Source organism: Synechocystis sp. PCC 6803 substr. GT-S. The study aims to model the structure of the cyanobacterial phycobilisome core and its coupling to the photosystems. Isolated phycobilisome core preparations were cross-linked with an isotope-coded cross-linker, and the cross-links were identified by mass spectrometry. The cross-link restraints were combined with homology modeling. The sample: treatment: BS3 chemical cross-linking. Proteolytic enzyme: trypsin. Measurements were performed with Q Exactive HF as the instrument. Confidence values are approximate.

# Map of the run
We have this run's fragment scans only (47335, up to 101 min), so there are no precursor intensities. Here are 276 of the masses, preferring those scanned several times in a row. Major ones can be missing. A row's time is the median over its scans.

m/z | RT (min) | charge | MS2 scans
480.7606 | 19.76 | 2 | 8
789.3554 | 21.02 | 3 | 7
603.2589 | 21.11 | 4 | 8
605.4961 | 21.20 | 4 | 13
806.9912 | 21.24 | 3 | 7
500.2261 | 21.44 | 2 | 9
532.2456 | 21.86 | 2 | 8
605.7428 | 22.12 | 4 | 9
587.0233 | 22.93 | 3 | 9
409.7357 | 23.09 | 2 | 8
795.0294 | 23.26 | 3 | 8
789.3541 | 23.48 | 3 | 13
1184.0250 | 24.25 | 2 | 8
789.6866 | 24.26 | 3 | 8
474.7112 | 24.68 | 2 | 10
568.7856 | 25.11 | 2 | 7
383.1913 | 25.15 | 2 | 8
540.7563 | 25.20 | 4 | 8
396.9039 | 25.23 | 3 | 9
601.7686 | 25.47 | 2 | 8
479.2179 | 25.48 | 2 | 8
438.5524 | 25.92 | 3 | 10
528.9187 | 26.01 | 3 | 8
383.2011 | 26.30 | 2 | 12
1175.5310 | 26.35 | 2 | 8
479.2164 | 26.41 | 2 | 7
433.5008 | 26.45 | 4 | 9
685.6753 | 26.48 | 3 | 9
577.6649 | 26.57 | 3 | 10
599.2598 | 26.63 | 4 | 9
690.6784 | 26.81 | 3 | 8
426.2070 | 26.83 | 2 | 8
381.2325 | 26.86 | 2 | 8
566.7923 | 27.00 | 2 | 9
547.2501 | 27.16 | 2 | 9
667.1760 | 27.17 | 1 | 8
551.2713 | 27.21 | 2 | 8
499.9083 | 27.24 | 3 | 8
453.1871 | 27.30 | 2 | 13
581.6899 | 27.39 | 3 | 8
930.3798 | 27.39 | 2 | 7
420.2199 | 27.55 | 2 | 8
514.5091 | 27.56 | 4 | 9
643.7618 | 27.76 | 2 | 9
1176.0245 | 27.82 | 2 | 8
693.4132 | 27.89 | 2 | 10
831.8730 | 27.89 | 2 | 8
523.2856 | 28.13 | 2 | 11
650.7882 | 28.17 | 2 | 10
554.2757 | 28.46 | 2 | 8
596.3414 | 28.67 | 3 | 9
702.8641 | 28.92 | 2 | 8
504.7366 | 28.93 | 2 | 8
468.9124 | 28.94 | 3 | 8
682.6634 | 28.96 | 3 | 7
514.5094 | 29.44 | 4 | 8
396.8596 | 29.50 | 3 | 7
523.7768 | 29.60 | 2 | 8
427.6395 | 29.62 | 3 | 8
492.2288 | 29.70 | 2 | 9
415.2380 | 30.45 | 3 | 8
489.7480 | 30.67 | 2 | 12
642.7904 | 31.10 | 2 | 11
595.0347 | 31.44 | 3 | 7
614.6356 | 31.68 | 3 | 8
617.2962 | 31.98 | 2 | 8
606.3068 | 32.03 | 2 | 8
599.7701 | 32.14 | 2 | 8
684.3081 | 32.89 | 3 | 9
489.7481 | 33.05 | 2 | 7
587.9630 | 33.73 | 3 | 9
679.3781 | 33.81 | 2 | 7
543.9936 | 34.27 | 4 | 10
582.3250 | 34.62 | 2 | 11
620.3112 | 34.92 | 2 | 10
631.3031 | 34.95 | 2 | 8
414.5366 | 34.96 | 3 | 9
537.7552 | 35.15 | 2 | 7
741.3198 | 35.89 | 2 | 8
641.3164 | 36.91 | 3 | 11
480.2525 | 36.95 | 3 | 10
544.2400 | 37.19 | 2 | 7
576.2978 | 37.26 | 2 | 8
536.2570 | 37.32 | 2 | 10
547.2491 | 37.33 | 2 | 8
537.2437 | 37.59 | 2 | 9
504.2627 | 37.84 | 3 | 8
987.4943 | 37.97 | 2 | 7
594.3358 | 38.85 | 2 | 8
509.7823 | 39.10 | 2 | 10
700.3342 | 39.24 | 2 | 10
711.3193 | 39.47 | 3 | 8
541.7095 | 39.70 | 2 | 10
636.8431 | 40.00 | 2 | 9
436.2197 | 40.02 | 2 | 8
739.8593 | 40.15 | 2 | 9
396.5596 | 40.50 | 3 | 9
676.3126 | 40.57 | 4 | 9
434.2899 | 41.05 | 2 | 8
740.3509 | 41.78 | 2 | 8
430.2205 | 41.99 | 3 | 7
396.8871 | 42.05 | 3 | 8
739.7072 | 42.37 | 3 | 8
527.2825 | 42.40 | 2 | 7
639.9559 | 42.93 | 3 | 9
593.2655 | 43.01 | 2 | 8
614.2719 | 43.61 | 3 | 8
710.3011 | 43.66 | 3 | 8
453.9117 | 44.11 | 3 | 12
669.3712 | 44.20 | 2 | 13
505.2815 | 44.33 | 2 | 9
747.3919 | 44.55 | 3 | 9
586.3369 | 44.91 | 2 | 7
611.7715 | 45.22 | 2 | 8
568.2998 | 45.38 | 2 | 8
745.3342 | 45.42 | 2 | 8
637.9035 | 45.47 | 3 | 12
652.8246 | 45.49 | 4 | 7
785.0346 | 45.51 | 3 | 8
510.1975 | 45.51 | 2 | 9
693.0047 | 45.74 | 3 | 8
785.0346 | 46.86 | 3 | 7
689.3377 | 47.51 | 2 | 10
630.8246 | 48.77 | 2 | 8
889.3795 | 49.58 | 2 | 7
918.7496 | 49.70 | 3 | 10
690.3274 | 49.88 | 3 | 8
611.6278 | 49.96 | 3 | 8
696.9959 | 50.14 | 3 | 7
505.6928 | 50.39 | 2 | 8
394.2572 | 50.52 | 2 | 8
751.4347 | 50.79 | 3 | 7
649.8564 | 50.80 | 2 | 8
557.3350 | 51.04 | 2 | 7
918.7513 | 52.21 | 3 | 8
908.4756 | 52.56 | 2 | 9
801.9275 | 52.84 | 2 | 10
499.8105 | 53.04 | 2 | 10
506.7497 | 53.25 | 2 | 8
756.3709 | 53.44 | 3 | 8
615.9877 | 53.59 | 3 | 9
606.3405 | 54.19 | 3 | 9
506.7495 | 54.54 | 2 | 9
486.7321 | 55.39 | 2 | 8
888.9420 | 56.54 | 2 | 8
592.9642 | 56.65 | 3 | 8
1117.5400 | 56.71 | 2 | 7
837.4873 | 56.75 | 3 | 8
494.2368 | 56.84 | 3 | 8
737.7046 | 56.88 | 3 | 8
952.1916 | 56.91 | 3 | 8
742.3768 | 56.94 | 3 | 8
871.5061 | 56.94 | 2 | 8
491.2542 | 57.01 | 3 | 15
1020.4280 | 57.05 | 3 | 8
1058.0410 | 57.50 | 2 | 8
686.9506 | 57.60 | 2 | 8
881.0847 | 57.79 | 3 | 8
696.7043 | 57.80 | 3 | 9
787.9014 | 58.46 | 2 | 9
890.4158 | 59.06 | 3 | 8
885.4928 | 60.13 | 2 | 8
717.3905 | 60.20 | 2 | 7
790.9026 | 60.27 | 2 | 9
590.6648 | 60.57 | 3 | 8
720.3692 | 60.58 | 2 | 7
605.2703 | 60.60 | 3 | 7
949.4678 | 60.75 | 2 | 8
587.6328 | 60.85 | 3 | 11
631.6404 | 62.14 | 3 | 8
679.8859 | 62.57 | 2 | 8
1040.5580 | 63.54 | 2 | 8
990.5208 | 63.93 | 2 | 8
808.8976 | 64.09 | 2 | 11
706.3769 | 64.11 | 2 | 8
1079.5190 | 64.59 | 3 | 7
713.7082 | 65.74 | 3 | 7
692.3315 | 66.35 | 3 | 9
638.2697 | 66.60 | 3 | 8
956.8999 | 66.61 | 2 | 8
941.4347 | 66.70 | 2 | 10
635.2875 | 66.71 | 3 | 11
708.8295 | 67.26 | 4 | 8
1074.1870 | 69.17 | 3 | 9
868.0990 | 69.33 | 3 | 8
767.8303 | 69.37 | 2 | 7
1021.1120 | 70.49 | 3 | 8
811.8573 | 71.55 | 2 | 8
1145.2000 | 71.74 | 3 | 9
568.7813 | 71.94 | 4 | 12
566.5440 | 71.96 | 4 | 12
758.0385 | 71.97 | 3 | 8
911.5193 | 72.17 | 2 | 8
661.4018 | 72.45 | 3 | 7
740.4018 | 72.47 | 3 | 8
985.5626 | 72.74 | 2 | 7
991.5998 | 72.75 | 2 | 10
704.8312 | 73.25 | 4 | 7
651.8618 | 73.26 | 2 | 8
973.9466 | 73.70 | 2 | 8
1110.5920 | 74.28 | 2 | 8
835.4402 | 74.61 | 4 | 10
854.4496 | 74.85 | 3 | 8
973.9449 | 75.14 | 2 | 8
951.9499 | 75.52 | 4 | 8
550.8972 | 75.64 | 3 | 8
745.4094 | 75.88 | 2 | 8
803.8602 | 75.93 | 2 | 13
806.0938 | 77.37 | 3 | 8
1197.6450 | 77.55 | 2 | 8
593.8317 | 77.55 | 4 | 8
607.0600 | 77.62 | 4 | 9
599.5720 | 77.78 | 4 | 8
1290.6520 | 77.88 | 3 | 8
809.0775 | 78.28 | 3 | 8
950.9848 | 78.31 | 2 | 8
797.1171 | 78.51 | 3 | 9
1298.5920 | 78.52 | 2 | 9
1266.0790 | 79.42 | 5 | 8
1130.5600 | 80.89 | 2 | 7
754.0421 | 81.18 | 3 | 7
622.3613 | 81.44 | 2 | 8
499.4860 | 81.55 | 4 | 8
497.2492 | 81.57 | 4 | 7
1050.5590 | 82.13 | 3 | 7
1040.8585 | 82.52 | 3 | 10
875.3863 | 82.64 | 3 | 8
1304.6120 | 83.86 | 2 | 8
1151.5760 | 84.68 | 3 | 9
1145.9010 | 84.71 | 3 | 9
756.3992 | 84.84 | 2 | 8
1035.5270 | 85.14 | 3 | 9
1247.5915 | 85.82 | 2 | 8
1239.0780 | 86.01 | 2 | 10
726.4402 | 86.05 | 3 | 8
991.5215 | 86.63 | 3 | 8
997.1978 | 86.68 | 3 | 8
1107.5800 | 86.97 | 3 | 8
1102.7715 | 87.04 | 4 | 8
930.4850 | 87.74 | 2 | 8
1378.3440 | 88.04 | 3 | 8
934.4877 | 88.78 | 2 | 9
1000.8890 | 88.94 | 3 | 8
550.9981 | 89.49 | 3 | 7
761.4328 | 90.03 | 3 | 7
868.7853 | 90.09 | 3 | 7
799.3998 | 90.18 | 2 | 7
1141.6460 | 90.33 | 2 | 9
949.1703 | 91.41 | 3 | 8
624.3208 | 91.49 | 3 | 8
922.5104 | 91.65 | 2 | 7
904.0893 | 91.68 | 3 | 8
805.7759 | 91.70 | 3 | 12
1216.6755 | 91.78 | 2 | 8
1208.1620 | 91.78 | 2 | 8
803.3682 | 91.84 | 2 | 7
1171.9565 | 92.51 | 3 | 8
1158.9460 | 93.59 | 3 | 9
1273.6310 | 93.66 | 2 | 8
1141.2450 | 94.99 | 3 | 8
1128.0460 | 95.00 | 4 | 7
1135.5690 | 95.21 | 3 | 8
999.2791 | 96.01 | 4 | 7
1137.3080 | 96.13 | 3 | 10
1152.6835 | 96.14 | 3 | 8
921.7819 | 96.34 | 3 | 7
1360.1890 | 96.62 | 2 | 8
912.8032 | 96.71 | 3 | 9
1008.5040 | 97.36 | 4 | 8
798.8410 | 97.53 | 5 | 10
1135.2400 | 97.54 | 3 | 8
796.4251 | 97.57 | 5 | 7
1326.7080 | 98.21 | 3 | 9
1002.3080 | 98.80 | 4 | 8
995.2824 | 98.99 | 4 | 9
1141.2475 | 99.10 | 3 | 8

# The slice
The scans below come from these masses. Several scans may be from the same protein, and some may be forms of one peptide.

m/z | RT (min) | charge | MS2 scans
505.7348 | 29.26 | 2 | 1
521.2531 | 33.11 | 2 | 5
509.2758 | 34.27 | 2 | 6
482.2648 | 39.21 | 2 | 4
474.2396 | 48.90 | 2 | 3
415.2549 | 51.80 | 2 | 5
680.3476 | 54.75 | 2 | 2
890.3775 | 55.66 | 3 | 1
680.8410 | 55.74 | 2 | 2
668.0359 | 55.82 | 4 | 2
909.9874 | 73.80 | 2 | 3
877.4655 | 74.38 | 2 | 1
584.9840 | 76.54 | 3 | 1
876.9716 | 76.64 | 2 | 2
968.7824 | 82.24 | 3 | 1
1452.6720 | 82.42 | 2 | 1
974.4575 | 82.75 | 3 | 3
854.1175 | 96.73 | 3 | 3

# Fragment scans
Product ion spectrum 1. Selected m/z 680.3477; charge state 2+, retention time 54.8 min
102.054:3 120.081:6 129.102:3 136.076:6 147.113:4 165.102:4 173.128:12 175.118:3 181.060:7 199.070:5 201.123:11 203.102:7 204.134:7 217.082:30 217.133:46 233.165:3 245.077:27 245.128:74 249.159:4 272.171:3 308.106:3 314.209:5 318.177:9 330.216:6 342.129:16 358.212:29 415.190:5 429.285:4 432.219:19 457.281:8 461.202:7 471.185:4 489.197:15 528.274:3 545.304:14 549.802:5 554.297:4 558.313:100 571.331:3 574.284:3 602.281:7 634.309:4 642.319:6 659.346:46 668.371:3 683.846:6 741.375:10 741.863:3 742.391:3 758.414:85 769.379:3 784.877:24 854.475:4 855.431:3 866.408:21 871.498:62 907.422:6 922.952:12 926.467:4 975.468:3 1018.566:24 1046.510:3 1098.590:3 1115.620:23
Peak assignments: 102.054 E immonium, 120.081 F immonium, 129.102 y1-H2O, 147.113 y1, 204.134 y2, 217.082 a2, 217.133 PF-CO internal, 245.077 b2, 245.128 PF internal, 318.177 y3, 342.129 b3, 358.212 PFI internal, 415.190 y4-NH3, 432.219 y4, 457.281 PFIV internal, 461.202 a4, 471.185 b4-H2O, 489.197 b4, 528.274 y5-NH3, 545.304 y5, 549.802 y10-NH3²⁺, 558.313 y10²⁺, 574.284 a5, 602.281 b5, 642.319 y6-NH3, 659.346 y6, 758.414 y7, 854.475 y8-NH3, 871.498 y8, 1018.566 y9, 1098.590 y10-NH3, 1115.620 y10
Proposed peptide: DEPFIVNLNNGK (near certain)

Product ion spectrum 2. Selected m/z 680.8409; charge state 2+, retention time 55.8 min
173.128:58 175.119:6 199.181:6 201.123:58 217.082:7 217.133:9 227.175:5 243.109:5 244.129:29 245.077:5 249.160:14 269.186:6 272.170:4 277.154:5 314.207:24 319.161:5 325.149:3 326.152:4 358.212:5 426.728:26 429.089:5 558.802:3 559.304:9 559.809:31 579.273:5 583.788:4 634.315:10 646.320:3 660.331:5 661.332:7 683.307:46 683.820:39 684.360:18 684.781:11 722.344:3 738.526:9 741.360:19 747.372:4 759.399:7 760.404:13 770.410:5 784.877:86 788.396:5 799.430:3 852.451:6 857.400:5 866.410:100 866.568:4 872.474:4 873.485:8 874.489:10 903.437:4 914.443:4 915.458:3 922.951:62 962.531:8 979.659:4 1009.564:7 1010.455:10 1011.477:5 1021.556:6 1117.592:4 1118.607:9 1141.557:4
Peak assignments: none
Proposed peptide: no reliable match

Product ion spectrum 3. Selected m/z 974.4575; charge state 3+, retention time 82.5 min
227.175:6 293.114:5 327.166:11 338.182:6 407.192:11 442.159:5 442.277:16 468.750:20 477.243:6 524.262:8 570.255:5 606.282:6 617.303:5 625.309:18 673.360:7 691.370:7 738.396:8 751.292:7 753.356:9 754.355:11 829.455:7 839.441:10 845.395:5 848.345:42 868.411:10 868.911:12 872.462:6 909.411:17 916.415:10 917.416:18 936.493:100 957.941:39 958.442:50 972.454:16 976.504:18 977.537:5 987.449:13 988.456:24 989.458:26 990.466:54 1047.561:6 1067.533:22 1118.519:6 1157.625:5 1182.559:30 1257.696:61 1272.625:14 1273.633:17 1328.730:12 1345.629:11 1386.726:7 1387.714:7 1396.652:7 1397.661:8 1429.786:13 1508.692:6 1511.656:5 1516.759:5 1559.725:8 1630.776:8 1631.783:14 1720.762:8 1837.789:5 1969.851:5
Peak assignments: 327.166 b4, 338.182 y2, 407.192 PPPD internal, 442.159 DYY internal, 468.750 y7²⁺, 524.262 y3, 570.255 PPPDY internal, 625.309 y4, 738.396 y5, 751.292 PPDYYD internal, 839.441 y6, 909.411 y14²⁺, 936.493 y7, 957.941 y15²⁺, 958.442 y15²⁺ M+1, 988.456 b10-H2O, 989.458 b10-H2O M+1, 1067.533 y8, 1182.559 y9, 1345.629 y10, 1508.692 y11, 1720.762 y13
Proposed peptide: GAPTP[+15.9949]FGNFTPPPDYYDMPTITWYR as its M+1 isotope (likely) / GAPTPFGNFTP[+15.9949]PPDYYDMPTITWYR as its M+1 isotope (long shot) / GAPTPFGNFTPP[+15.9949]PDYYDMPTITWYR as its M+1 isotope (long shot)

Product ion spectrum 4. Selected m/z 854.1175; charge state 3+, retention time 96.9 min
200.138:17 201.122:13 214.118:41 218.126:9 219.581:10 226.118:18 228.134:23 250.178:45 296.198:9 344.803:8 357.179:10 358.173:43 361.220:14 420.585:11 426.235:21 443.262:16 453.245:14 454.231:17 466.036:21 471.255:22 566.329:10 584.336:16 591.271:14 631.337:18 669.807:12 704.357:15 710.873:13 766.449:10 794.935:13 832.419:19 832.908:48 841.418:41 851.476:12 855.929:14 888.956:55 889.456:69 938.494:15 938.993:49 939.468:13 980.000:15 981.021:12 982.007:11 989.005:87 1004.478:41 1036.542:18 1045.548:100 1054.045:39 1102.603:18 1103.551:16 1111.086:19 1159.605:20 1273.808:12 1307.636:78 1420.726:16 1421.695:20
Peak assignments: 200.138 NI-CO internal, 201.122 TV internal, 214.118 VN internal, 226.118 b3-H2O, 228.134 NI internal, 357.179 LNE internal, 358.173 b4, 361.220 y3, 443.262 a5, 453.245 b5-H2O, 454.231 b5-NH3, 471.255 b5, 566.329 b6-H2O, 584.336 b6, 591.271 y5, 704.357 y6, 710.873 y12²⁺, 766.449 b8-H2O, 832.419 y14²⁺, 841.418 y7, 888.956 y15²⁺, 889.456 y15²⁺ M+1, 938.494 y16²⁺, 980.000 y17-H2O²⁺, 989.005 y17²⁺, 1004.478 y8, 1036.542 y18-H2O²⁺, 1045.548 y18²⁺, 1103.551 y9, 1307.636 y11, 1420.726 y12
Proposed peptide: GSVNILTVLNELGFVYHIDDVSR (near certain)

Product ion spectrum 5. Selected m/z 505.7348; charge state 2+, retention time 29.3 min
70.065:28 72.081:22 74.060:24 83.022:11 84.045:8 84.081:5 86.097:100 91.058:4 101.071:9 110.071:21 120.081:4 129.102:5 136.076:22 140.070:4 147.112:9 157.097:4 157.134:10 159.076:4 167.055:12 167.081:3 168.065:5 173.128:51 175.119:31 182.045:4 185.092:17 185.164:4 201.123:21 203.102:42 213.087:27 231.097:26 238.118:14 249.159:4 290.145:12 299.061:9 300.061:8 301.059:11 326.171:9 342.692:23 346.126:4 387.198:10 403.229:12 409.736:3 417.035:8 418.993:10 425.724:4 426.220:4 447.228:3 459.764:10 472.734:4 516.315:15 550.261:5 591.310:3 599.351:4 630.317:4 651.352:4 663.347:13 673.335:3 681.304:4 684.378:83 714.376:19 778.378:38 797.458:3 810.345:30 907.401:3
Peak assignments: 70.065 P immonium, 72.081 V immonium, 74.060 a1, 84.045 E-H2O immonium, 136.076 Y immonium, 173.128 a2, 175.119 y1, 201.123 b2, 290.145 y2, 387.198 y3, 550.261 y4, 681.304 y5, 810.345 y6
Proposed peptide: TVEMYPDR (near certain)

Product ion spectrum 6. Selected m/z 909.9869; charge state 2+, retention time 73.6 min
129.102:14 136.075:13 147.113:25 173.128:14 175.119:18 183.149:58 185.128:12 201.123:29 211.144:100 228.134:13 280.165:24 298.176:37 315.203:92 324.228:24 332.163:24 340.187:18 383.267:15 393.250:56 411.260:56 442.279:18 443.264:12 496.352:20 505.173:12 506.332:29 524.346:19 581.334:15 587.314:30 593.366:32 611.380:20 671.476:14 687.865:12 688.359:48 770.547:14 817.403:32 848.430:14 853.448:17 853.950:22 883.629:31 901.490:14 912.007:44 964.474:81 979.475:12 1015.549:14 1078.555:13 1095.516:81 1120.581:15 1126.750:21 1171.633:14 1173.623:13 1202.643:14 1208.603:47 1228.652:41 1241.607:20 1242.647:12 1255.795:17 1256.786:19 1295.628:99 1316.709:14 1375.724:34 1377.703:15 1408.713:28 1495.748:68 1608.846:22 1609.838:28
Peak assignments: 129.102 y1-H2O, 147.113 y1, 183.149 a2, 201.123 y2-NH3, 211.144 b2, 298.176 y3-NH3, 315.203 y3, 324.228 b3, 332.163 SLM internal, 383.267 a4, 393.250 b4-H2O, 411.260 b4, 443.264 y4, 496.352 a5, 506.332 b5-H2O, 524.346 b5, 587.314 y6, 593.366 b6-H2O, 611.380 b6, 688.359 y7, 817.403 y8, 853.448 y16²⁺, 853.950 y16²⁺ M+1, 964.474 y9, 1095.516 y10, 1208.603 y11, 1295.628 y12, 1408.713 y13, 1495.748 y14, 1608.846 y15, 1609.838 y15 M+1
Proposed peptide: LPISLSLMFETGSQPAK (near certain)

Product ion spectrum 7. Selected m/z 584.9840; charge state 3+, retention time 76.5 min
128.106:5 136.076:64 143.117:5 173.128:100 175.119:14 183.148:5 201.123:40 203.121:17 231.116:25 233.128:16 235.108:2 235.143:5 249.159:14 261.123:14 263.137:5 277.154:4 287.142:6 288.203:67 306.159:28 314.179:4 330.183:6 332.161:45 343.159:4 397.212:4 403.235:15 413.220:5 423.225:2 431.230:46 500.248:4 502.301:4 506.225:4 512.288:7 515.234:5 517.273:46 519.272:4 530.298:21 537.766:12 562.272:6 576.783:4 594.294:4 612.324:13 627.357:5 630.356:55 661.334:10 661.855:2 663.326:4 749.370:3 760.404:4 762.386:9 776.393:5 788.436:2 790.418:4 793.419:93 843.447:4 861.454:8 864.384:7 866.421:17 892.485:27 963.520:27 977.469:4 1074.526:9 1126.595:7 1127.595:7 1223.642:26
Peak assignments: 136.076 Y immonium, 173.128 a2, 175.119 y1, 201.123 b2, 203.121 MV-CO internal, 231.116 MV internal, 233.128 PY-CO internal, 235.108 YA internal, 235.143 VY-CO internal, 249.159 YL-CO internal, 261.123 PY internal, 263.137 VY internal, 277.154 YL internal, 288.203 y2, 330.183 MVV internal, 332.161 b3, 343.159 LND internal, 397.212 y6²⁺, 403.235 y3, 413.220 b4-H2O, 431.230 b4, 500.248 y4-NH3, 502.301 a5, 506.225 YLND internal, 512.288 b5-H2O, 517.273 y4, 530.298 b5, 594.294 PYAVY internal, 612.324 y10²⁺, 627.357 b6, 630.356 y5, 661.855 y11²⁺, 776.393 y6-NH3, 790.418 b7, 793.419 y6, 843.447 b8-H2O, 861.454 b8, 892.485 y7, 963.520 y8, 1126.595 y9, 1127.595 y9 M+1, 1223.642 y10
Proposed peptide: SIMVVPYAVYLNDIR (near certain)

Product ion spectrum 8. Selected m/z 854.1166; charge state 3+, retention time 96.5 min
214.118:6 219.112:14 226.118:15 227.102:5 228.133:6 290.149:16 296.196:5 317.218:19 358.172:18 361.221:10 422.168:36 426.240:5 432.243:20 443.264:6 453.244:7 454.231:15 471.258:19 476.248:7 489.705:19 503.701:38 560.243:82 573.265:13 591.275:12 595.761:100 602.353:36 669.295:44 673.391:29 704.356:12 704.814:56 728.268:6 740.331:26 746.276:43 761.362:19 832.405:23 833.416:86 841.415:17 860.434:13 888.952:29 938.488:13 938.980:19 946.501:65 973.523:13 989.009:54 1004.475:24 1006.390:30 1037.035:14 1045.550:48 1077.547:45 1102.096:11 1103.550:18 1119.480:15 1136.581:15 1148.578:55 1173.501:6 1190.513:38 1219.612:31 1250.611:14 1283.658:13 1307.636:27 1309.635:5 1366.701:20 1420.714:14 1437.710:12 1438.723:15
The same precursor as scan 4 and at about the same time. Recurring here: scan 4's y9, y11, y12, y14²⁺, y15²⁺, y16²⁺, y17²⁺ and y18²⁺.
Peak assignments: 226.118 b3-H2O, 358.172 b4, 361.221 y3, 443.264 a5, 453.244 b5-H2O, 454.231 b5-NH3, 471.258 b5, 476.248 y4, 573.265 y5-H2O, 591.275 y5, 704.356 y6, 832.405 y14²⁺, 841.415 y7, 888.952 y15²⁺, 938.488 y16²⁺, 989.009 y17²⁺, 1004.475 y8, 1037.035 y18-NH3²⁺, 1045.550 y18²⁺, 1102.096 y19²⁺, 1103.550 y9, 1250.611 y10, 1307.636 y11, 1420.714 y12
Proposed peptide: GSVNILTVLNELGFVYHIDDVSR (near certain)
Another precursor seems to contribute: C[+57.0215]PDATSNPYLAFAAMLC[+57.0215]AGIDGIK, 3+, precursor 852.74. Ions: 317.218 y3, 432.243 y4, 602.353 y6, 673.391 y7, 746.276 b7, 833.416 y8, 946.501 y9, 1006.390 b9, 1077.547 y10, 1119.480 b10, 1148.578 y11, 1190.513 b11, 1219.612 y12

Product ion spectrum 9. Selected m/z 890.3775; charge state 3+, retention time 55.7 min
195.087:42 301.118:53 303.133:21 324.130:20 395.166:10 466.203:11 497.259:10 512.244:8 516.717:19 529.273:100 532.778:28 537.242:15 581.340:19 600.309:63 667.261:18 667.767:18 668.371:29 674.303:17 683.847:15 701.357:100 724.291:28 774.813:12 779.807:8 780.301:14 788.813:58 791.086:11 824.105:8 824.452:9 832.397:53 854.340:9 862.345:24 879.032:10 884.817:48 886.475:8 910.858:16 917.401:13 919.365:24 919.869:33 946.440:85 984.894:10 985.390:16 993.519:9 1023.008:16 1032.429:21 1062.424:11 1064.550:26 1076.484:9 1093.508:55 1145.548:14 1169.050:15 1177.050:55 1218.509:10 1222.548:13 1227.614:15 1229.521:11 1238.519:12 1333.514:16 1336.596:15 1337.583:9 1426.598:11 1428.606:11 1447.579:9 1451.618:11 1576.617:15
Peak assignments: 195.087 b2, 324.130 b3, 395.166 b4, 466.203 b5, 512.244 y4-NH3, 516.717 b10²⁺, 529.273 y4, 537.242 b6, 600.309 y5, 674.303 b7, 701.357 y6, 724.291 b13²⁺, 779.807 b14-H2O²⁺, 780.301 b14-NH3²⁺, 788.813 b14²⁺, 832.397 y7, 862.345 b15²⁺, 910.858 b16-NH3²⁺, 917.401 b9, 919.365 b16²⁺, 919.869 b16²⁺ M+1, 946.440 y8, 984.894 b17²⁺, 985.390 b17²⁺ M+1, 1032.429 b10, 1062.424 b19-NH3²⁺, 1076.484 y9-NH3, 1093.508 y9, 1218.509 b11, 1222.548 y10, 1229.521 y21-NH3²⁺, 1336.596 y11, 1447.579 b13, 1451.618 y12, 1576.617 b14
Proposed peptide: GHEAAAHGWDWDNEFNMTAPQER (near certain)

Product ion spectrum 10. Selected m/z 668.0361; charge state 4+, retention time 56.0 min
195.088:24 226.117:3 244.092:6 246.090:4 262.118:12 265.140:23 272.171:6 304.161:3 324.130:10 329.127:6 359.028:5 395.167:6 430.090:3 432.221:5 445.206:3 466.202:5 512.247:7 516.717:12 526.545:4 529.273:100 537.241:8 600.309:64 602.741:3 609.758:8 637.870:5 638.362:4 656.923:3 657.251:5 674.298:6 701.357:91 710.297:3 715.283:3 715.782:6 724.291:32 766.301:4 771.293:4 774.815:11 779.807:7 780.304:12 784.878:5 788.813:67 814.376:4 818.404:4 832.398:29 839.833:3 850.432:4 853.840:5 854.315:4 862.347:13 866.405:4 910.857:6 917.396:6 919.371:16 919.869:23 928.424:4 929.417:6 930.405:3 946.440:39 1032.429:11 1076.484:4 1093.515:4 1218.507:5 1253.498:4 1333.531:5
Same neutral mass as scan 9, in a different charge state and at about the same time. The peaks in common include that scan's b15²⁺, b16²⁺, y4, y5, y6, y7, y8 and y9.
Peak assignments: 195.088 b2, 226.117 PQ internal, 244.092 NE internal, 246.090 NM internal, 262.118 FN internal, 265.140 y4²⁺, 304.161 y2, 324.130 b3, 395.167 b4, 432.221 y3, 466.202 b5, 512.247 y4-NH3, 516.717 b10²⁺, 529.273 y4, 537.241 b6, 600.309 y5, 609.758 b11²⁺, 656.923 b17³⁺, 674.298 b7, 701.357 y6, 715.283 b13-H2O²⁺, 715.782 b13-NH3²⁺, 724.291 b13²⁺, 779.807 b14-H2O²⁺, 780.304 b14-NH3²⁺, 788.813 b14²⁺, 832.398 y7, 853.840 b15-NH3²⁺, 862.347 b15²⁺, 910.857 b16-NH3²⁺, 917.396 b9, 919.371 b16²⁺, 919.869 b16²⁺ M+1, 928.424 y8-H2O, 929.417 y8-NH3, 946.440 y8, 1032.429 b10, 1076.484 y9-NH3, 1093.515 y9, 1218.507 b11, 1333.531 b12
Proposed peptide: GHEAAAHGWDWDNEFNMTAPQER (near certain)

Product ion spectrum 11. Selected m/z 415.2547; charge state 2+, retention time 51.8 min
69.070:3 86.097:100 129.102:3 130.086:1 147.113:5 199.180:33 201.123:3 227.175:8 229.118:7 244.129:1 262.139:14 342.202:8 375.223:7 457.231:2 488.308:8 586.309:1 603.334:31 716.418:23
Peak assignments: 86.097 L/I immonium, 129.102 y1-H2O, 130.086 y1-NH3, 147.113 y1, 199.180 a2, 201.123 LD-CO internal, 227.175 b2, 229.118 LD internal, 244.129 y2-H2O, 262.139 y2, 342.202 b3, 375.223 y3, 457.231 DLLD internal, 488.308 y4, 586.309 y5-NH3, 603.334 y5, 716.418 y6
Proposed peptide: ILDLLDK (near certain)

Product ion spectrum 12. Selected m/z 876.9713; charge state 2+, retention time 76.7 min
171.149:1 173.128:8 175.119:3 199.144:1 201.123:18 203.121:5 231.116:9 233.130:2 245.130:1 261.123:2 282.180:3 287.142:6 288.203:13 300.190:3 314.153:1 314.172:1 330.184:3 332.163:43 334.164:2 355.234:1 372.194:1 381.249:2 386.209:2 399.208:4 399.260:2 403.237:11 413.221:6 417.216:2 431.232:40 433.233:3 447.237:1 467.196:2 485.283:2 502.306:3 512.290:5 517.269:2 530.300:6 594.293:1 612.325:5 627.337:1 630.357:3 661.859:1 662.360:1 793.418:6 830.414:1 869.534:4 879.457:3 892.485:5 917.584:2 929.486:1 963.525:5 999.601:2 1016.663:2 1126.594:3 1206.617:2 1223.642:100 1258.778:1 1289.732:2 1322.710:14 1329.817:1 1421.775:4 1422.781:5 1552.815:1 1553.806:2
The same neutral mass as scan 7, at another charge and at about the same time. Shared peaks include scan 7's y5, y6, y7, y8, y9, y10, y10²⁺ and y11²⁺.
Peak assignments: 171.149 VV-CO internal, 173.128 a2, 175.119 y1, 199.144 VV internal, 201.123 b2, 203.121 MV-CO internal, 231.116 MV internal, 233.130 PY-CO internal, 245.130 IM internal, 261.123 PY internal, 288.203 y2, 314.153 b3-H2O, 330.184 MVV internal, 332.163 b3, 403.237 a4, 413.221 b4-H2O, 431.232 b4, 502.306 a5, 512.290 b5-H2O, 517.269 y4, 530.300 b5, 594.293 PYAVY internal, 612.325 y10²⁺, 630.357 y5, 661.859 y11²⁺, 662.360 y11²⁺ M+1, 793.418 y6, 892.485 y7, 963.525 y8, 1126.594 y9, 1206.617 y10-NH3, 1223.642 y10, 1322.710 y11, 1421.775 y12, 1422.781 y12 M+1, 1552.815 y13, 1553.806 y13 M+1
Proposed peptide: SIMVVPYAVYLNDIR (near certain)

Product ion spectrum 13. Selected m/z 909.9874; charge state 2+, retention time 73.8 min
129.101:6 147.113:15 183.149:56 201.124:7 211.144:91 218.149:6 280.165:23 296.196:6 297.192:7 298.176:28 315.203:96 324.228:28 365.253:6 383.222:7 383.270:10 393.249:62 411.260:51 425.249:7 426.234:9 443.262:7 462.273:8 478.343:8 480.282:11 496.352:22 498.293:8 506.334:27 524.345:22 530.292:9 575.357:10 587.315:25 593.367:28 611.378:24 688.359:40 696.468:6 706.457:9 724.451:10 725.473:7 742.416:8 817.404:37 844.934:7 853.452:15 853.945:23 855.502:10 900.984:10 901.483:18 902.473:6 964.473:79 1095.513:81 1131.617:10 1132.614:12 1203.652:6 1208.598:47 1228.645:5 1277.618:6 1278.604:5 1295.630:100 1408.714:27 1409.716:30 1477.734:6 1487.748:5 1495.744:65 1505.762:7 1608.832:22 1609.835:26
The same precursor as scan 6 and at about the same time. Shared peaks include scan 6's y9, y10, y11, y12, y13, y14, y15 and y16²⁺.
Peak assignments: 129.101 y1-H2O, 147.113 y1, 183.149 a2, 201.124 y2-NH3, 211.144 b2, 218.149 y2, 297.192 y3-H2O, 298.176 y3-NH3, 315.203 y3, 324.228 b3, 393.249 b4-H2O, 411.260 b4, 425.249 y4-H2O, 426.234 y4-NH3, 443.262 y4, 496.352 a5, 498.293 PISLS internal, 506.334 b5-H2O, 524.345 b5, 530.292 y5, 587.315 y6, 593.367 b6-H2O, 611.378 b6, 688.359 y7, 706.457 b7-H2O, 817.404 y8, 844.934 y16-NH3²⁺, 853.452 y16²⁺, 855.502 b8, 900.984 precursor-H2O²⁺, 901.483 precursor-H2O²⁺ M+1, 964.473 y9, 1095.513 y10, 1131.617 b10, 1132.614 b10 M+1, 1208.598 y11, 1277.618 y12-H2O, 1278.604 y12-NH3, 1295.630 y12, 1408.714 y13, 1409.716 y13 M+1, 1477.734 y14-H2O, 1487.748 b14-NH3, 1495.744 y14, 1608.832 y15, 1609.835 y15 M+1
Proposed peptide: LPISLSLMFETGSQPAK (near certain)

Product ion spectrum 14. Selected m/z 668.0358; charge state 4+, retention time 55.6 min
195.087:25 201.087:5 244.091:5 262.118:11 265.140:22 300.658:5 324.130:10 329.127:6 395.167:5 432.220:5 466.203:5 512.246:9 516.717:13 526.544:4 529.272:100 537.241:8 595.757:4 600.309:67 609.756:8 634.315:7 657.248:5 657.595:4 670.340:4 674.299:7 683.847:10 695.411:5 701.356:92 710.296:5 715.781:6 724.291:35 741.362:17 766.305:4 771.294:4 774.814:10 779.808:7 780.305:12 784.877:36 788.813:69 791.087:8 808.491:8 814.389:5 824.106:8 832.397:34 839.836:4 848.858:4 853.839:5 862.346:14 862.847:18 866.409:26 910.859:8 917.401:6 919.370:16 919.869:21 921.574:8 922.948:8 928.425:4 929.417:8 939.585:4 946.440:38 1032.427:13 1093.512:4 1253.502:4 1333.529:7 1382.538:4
The same precursor as scan 10 and at about the same time. Recurring here: that scan's y3, y4, y4²⁺, y5, y6, y7, y8 and y9.
Peak assignments: 195.087 b2, 201.087 EA internal, 244.091 NE internal, 262.118 FN internal, 265.140 y4²⁺, 300.658 y5²⁺, 324.130 b3, 395.167 b4, 432.220 y3, 466.203 b5, 512.246 y4-NH3, 516.717 b10²⁺, 529.272 y4, 537.241 b6, 600.309 y5, 609.756 b11²⁺, 674.299 b7, 701.356 y6, 715.781 b13-NH3²⁺, 724.291 b13²⁺, 779.808 b14-H2O²⁺, 780.305 b14-NH3²⁺, 788.813 b14²⁺, 814.389 y7-H2O, 832.397 y7, 853.839 b15-NH3²⁺, 862.346 b15²⁺, 862.847 b15²⁺ M+1, 910.859 b16-NH3²⁺, 917.401 b9, 919.370 b16²⁺, 919.869 b16²⁺ M+1, 928.425 y8-H2O, 929.417 y8-NH3, 946.440 y8, 1032.427 b10, 1093.512 y9, 1333.529 b12
Proposed peptide: GHEAAAHGWDWDNEFNMTAPQER (near certain)

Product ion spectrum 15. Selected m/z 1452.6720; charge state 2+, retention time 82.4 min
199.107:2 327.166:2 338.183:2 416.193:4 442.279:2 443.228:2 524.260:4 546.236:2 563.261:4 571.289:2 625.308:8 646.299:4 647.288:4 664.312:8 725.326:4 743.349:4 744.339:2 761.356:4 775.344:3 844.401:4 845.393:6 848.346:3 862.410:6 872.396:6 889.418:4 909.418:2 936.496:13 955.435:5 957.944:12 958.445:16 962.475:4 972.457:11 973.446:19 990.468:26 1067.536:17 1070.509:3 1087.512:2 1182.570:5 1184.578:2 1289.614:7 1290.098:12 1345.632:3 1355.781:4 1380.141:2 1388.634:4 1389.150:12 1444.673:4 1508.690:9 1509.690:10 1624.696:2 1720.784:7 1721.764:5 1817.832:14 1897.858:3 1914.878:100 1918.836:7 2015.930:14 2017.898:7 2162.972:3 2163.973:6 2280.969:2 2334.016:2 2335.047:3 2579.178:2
Peak assignments: 199.107 PT internal, 327.166 b4, 338.183 y2, 416.193 PFGN internal, 443.228 PTPF internal, 524.260 y3, 563.261 PFGNF internal, 571.289 b6, 625.308 y4, 664.312 PFGNFT internal, 725.326 b8-NH3, 872.396 b9-NH3, 889.418 b9, 909.418 y14²⁺, 936.496 y7, 957.944 y15²⁺, 958.445 y15²⁺ M+1, 962.475 a10, 972.457 b10-H2O, 973.446 b10-NH3, 990.468 b10, 1067.536 y8, 1070.509 b11-NH3, 1087.512 b11, 1182.570 y9, 1184.578 b12, 1289.614 y21²⁺, 1345.632 y10, 1380.141 y23-NH3²⁺, 1388.634 y23²⁺, 1508.690 y11, 1509.690 y11 M+1, 1720.784 y13, 1817.832 y14, 1897.858 y15-NH3, 1914.878 y15, 2015.930 y16, 2162.972 y17, 2163.973 y17 M+1
Proposed peptide: GAPTPFGNFTPPPDYYDMPTITWYR (near certain)

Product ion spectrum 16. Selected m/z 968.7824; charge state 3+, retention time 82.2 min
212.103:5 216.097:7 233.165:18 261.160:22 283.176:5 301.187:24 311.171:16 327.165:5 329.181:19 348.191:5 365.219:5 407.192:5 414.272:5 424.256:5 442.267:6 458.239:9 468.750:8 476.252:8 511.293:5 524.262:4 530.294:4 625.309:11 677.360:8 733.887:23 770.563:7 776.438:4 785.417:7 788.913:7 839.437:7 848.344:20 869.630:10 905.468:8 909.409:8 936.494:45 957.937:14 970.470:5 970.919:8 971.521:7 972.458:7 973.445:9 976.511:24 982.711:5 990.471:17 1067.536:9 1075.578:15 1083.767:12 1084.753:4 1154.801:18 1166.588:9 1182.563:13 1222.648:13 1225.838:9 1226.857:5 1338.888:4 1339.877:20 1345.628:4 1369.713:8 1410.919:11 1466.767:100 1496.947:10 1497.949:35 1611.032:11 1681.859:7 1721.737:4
Same neutral mass as scan 15, in a different charge state and at about the same time. The peaks in common include scan 15's y3, y4, y7, y8, y9, y10, y14²⁺ and y15²⁺.
Peak assignments: 327.165 b4, 407.192 PPPD internal, 468.750 y7²⁺, 524.262 y3, 625.309 y4, 839.437 y6, 909.409 y14²⁺, 936.494 y7, 957.937 y15²⁺, 972.458 b10-H2O, 973.445 b10-NH3, 990.471 b10, 1067.536 y8, 1182.563 y9, 1345.628 y10
Proposed peptide: GAPTPFGNFTPPPDYYDMPTITWYR (very likely)

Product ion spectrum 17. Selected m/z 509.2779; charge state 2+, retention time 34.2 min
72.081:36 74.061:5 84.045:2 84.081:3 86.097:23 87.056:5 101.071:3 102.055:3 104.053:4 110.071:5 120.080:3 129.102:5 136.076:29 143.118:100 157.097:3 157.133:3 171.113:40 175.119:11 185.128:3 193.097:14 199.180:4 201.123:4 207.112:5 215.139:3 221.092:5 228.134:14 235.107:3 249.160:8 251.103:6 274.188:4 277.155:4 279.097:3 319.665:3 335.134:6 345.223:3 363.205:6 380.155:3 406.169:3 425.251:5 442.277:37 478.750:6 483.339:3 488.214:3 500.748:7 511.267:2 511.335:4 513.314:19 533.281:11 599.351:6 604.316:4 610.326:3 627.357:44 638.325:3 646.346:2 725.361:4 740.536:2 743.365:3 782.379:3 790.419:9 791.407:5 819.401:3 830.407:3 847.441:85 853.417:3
Peak assignments: 72.081 V immonium, 86.097 L/I immonium, 87.056 N immonium, 129.102 VG-CO internal, 136.076 Y immonium, 143.118 a2, 157.097 VG internal, 171.113 b2, 175.119 y1, 193.097 GY-CO internal, 221.092 GY internal, 228.134 b3, 335.134 GYN internal, 345.223 y3, 406.169 GYNA internal, 425.251 y4-NH3, 442.277 y4, 488.214 b5-NH3, 513.314 y5, 610.326 y6-NH3, 627.357 y6, 790.419 y7, 847.441 y8
Proposed peptide: AVGYNAPGLR (near certain)

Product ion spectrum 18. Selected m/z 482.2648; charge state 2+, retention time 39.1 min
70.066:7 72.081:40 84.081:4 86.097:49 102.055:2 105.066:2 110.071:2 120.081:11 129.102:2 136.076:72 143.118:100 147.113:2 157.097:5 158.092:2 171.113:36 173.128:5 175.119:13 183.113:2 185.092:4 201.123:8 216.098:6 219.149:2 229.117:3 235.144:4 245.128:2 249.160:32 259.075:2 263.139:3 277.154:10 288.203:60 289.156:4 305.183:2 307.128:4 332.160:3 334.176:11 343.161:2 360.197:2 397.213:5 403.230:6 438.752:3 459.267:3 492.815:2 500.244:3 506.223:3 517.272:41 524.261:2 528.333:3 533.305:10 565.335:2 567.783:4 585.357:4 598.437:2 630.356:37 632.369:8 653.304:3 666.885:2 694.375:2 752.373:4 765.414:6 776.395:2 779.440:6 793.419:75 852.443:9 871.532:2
Relative to scan 12, the neutral mass is about 789.41 Da lighter. The peaks in common include scan 12's y1, y2, y4, y5 and y6.
Peak assignments: 72.081 V immonium, 86.097 L/I immonium, 136.076 Y immonium, 143.118 a2, 158.092 y1-NH3, 171.113 b2, 175.119 y1, 201.123 DI-CO internal, 229.117 DI internal, 235.144 VY-CO internal, 249.160 YL-CO internal, 263.139 VY internal, 277.154 YL internal, 288.203 y2, 334.176 b3, 343.161 LND internal, 397.213 y6²⁺, 403.230 y3, 500.244 y4-NH3, 506.223 YLND internal, 517.272 y4, 630.356 y5, 776.395 y6-NH3, 793.419 y6
Proposed peptide: AVYLNDIR (near certain)

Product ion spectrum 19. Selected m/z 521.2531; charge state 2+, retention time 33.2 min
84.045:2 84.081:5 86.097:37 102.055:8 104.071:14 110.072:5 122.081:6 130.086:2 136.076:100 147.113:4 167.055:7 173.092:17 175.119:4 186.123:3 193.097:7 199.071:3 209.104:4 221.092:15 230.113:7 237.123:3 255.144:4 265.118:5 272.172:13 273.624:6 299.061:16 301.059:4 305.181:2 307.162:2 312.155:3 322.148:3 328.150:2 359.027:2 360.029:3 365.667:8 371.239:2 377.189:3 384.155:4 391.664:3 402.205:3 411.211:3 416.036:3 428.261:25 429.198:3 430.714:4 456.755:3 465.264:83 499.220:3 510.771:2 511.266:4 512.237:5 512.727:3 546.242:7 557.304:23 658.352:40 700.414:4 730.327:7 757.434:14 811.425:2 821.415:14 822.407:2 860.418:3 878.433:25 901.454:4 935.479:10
Peak assignments: 84.045 E-H2O immonium, 102.055 E immonium, 136.076 Y immonium, 175.119 y1, 193.097 a2, 221.092 b2, 237.123 YT-CO internal, 255.144 y2-NH3, 265.118 YT internal, 272.172 y2, 371.239 y3, 384.155 b3, 402.205 y7-H2O²⁺, 411.211 y7²⁺, 428.261 y4, 430.714 y8-H2O²⁺, 557.304 y5, 658.352 y6, 821.415 y7, 860.418 y8-H2O, 878.433 y8
Proposed peptide: YGYTEGVPR (near certain)

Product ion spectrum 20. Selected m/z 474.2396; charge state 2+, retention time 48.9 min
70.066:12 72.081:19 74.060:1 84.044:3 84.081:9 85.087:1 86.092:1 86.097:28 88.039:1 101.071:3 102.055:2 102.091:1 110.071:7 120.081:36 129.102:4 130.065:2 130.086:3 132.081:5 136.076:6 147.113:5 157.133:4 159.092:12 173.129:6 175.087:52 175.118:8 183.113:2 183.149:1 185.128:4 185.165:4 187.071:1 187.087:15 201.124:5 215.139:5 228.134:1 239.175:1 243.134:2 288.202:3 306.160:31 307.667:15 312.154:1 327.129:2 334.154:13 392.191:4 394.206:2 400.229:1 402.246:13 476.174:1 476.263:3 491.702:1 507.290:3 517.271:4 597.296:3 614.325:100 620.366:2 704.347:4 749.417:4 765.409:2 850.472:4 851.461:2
Peak assignments: 70.066 P immonium, 86.097 L/I immonium, 88.039 D immonium, 120.081 F immonium, 159.092 W immonium, 175.118 y1, 228.134 NI internal, 288.202 y2, 306.160 a2, 307.667 y5²⁺, 327.129 PDN internal, 334.154 b2, 392.191 y6-NH3²⁺, 402.246 y3, 517.271 y4, 597.296 y5-NH3, 614.325 y5
Proposed peptide: FWPDNIR (near certain)

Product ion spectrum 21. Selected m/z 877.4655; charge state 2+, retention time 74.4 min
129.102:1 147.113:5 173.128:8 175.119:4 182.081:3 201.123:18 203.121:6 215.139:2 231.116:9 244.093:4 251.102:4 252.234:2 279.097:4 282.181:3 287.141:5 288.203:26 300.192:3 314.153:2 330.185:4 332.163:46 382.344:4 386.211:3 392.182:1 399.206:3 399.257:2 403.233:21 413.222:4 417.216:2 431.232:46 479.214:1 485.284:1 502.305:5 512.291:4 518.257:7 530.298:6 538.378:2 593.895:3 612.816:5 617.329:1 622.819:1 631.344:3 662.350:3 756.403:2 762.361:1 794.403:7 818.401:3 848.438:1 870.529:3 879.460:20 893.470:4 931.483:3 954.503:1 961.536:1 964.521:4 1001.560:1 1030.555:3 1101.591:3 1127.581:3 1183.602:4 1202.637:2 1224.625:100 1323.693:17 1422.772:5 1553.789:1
Against scan 7, this peptide measures about 0.99 Da heavier. The peaks in common include that scan's b2, b3, b4, b5, y1, y2 and y3. Shifted by that mass: that scan's y4 to 518.257, y5 to 631.344, y6 to 794.403, y7 to 893.470, y9 to 1127.581.
Peak assignments: 173.128 a2, 175.119 y1, 201.123 b2, 203.121 MV-CO internal, 231.116 MV internal, 288.203 y2, 314.153 b3-H2O, 330.185 MVV internal, 332.163 b3, 392.182 YLN[+0.9840] internal, 403.233 y3, 413.222 b4-H2O, 431.232 b4, 502.305 a5, 512.291 b5-H2O, 518.257 y4, 530.298 b5, 612.816 y10²⁺, 631.344 y5, 662.350 y11²⁺, 794.403 y6, 893.470 y7, 1127.581 y9, 1224.625 y10, 1323.693 y11, 1422.772 y12, 1553.789 y13
Proposed peptide: SIMVVPYAVYLN[+0.9840]DIR (near certain)

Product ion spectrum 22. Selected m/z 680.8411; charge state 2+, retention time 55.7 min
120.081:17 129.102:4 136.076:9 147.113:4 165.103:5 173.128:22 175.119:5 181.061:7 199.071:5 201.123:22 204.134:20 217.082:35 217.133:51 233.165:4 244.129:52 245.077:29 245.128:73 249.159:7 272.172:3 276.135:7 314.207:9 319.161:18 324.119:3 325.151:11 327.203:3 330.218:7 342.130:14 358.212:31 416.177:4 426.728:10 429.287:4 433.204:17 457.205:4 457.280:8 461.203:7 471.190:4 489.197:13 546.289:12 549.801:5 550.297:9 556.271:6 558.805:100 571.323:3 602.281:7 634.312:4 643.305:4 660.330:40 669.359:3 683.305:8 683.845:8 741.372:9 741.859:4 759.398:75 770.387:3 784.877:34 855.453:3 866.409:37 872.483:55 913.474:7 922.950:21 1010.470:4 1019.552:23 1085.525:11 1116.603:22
Relative to scan 1, this peptide measures about 0.99 Da heavier. Shared peaks include scan 1's b2, b3, b4, b5, y1 and y2. Moved by the same mass: scan 1's y3 to 319.161, y4 to 433.204, y5 to 546.289, y6 to 660.330, y7 to 759.398.
Peak assignments: 120.081 F immonium, 129.102 y1-H2O, 147.113 y1, 204.134 y2, 217.082 a2, 217.133 PF-CO internal, 245.077 b2, 245.128 PF internal, 319.161 y3, 324.119 b3-H2O, 327.203 IVN internal, 342.130 b3, 358.212 PFI internal, 416.177 y4-NH3, 433.204 y4, 457.205 NLNN[+0.9840] internal, 457.280 PFIV internal, 461.203 a4, 471.190 b4-H2O, 489.197 b4, 546.289 y5, 550.297 y10-NH3²⁺, 558.805 y10²⁺, 571.323 PFIVN internal, 602.281 b5, 643.305 y6-NH3, 660.330 y6, 759.398 y7, 855.453 y8-NH3, 872.483 y8, 1019.552 y9, 1116.603 y10
Proposed peptide: DEPFIVNLNN[+0.9840]GK (near certain)

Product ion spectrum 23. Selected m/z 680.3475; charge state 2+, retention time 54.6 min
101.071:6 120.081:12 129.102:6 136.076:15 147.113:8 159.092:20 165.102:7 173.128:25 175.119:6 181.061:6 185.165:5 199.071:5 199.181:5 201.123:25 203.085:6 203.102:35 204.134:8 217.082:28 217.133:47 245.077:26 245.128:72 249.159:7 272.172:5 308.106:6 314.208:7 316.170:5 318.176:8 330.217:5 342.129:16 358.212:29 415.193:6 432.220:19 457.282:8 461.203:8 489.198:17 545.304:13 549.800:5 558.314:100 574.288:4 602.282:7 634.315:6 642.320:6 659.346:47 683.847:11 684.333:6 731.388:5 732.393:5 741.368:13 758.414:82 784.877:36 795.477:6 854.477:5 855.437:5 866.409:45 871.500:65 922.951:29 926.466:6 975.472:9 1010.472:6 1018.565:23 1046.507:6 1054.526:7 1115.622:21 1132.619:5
The same precursor as scan 1 and at about the same time. Shared peaks include scan 1's y4, y5, y6, y7, y8, y9, y10 and y10²⁺.
Peak assignments: 120.081 F immonium, 129.102 y1-H2O, 147.113 y1, 204.134 y2, 217.082 a2, 217.133 PF-CO internal, 245.077 b2, 245.128 PF internal, 318.176 y3, 342.129 b3, 358.212 PFI internal, 415.193 y4-NH3, 432.220 y4, 457.282 PFIV internal, 461.203 a4, 489.198 b4, 545.304 y5, 549.800 y10-NH3²⁺, 558.314 y10²⁺, 574.288 a5, 602.282 b5, 642.320 y6-NH3, 659.346 y6, 758.414 y7, 854.477 y8-NH3, 871.500 y8, 1018.565 y9, 1115.622 y10
Proposed peptide: DEPFIVNLNNGK (near certain)

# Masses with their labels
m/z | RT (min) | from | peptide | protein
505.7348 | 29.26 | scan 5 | TVEMYPDR | Sll1306 protein (P73597)
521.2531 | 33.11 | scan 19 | YGYTEGVPR | Sll1306 protein (P73597)
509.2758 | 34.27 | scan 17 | AVGYNAPGLR | Sll1306 protein (P73597)
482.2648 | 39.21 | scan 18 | AVYLNDIR | Sll1306 protein (P73597)
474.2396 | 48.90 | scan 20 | FWPDNIR | Sll1306 protein (P73597)
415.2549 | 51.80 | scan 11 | ILDLLDK | Sll1306 protein (P73597)
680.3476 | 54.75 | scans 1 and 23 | DEPFIVNLNNGK | Sll1306 protein (P73597)
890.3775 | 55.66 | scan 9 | GHEAAAHGWDWDNEFNMTAPQER | Sll1306 protein (P73597)
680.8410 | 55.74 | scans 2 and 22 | DEPFIVNLNN[+0.9840]GK | Sll1306 protein (P73597)
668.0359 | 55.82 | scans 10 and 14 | GHEAAAHGWDWDNEFNMTAPQER | Sll1306 protein (P73597)
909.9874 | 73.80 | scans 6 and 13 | LPISLSLMFETGSQPAK | Sll1306 protein (P73597)
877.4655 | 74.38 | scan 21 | SIMVVPYAVYLN[+0.9840]DIR | Sll1306 protein (P73597)
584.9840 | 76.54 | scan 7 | SIMVVPYAVYLNDIR | Sll1306 protein (P73597)
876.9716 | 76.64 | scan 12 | SIMVVPYAVYLNDIR | Sll1306 protein (P73597)
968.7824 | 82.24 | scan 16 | GAPTPFGNFTPPPDYYDMPTITWYR | Sll1306 protein (P73597)
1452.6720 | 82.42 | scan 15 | GAPTPFGNFTPPPDYYDMPTITWYR | Sll1306 protein (P73597)
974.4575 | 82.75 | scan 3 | GAPTP[+15.9949]FGNFTPPPDYYDMPTITWYR as its M+1 isotope (site uncertain) | Sll1306 protein (P73597)
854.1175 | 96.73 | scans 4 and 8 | GSVNILTVLNELGFVYHIDDVSR | Sll1306 protein (P73597)

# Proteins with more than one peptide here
- Scans 1, 3, 4, 5, 6, 7, 8, 9, 10, 11, 12, 13, 14, 15, 16, 17, 18, 19, 20, 21, 22 and 23: 12 peptides of Sll1306 protein (sll1306, P73597). These scans cover residues 41-105, 118-125, 133-155 and 173-232 of its 335 residues.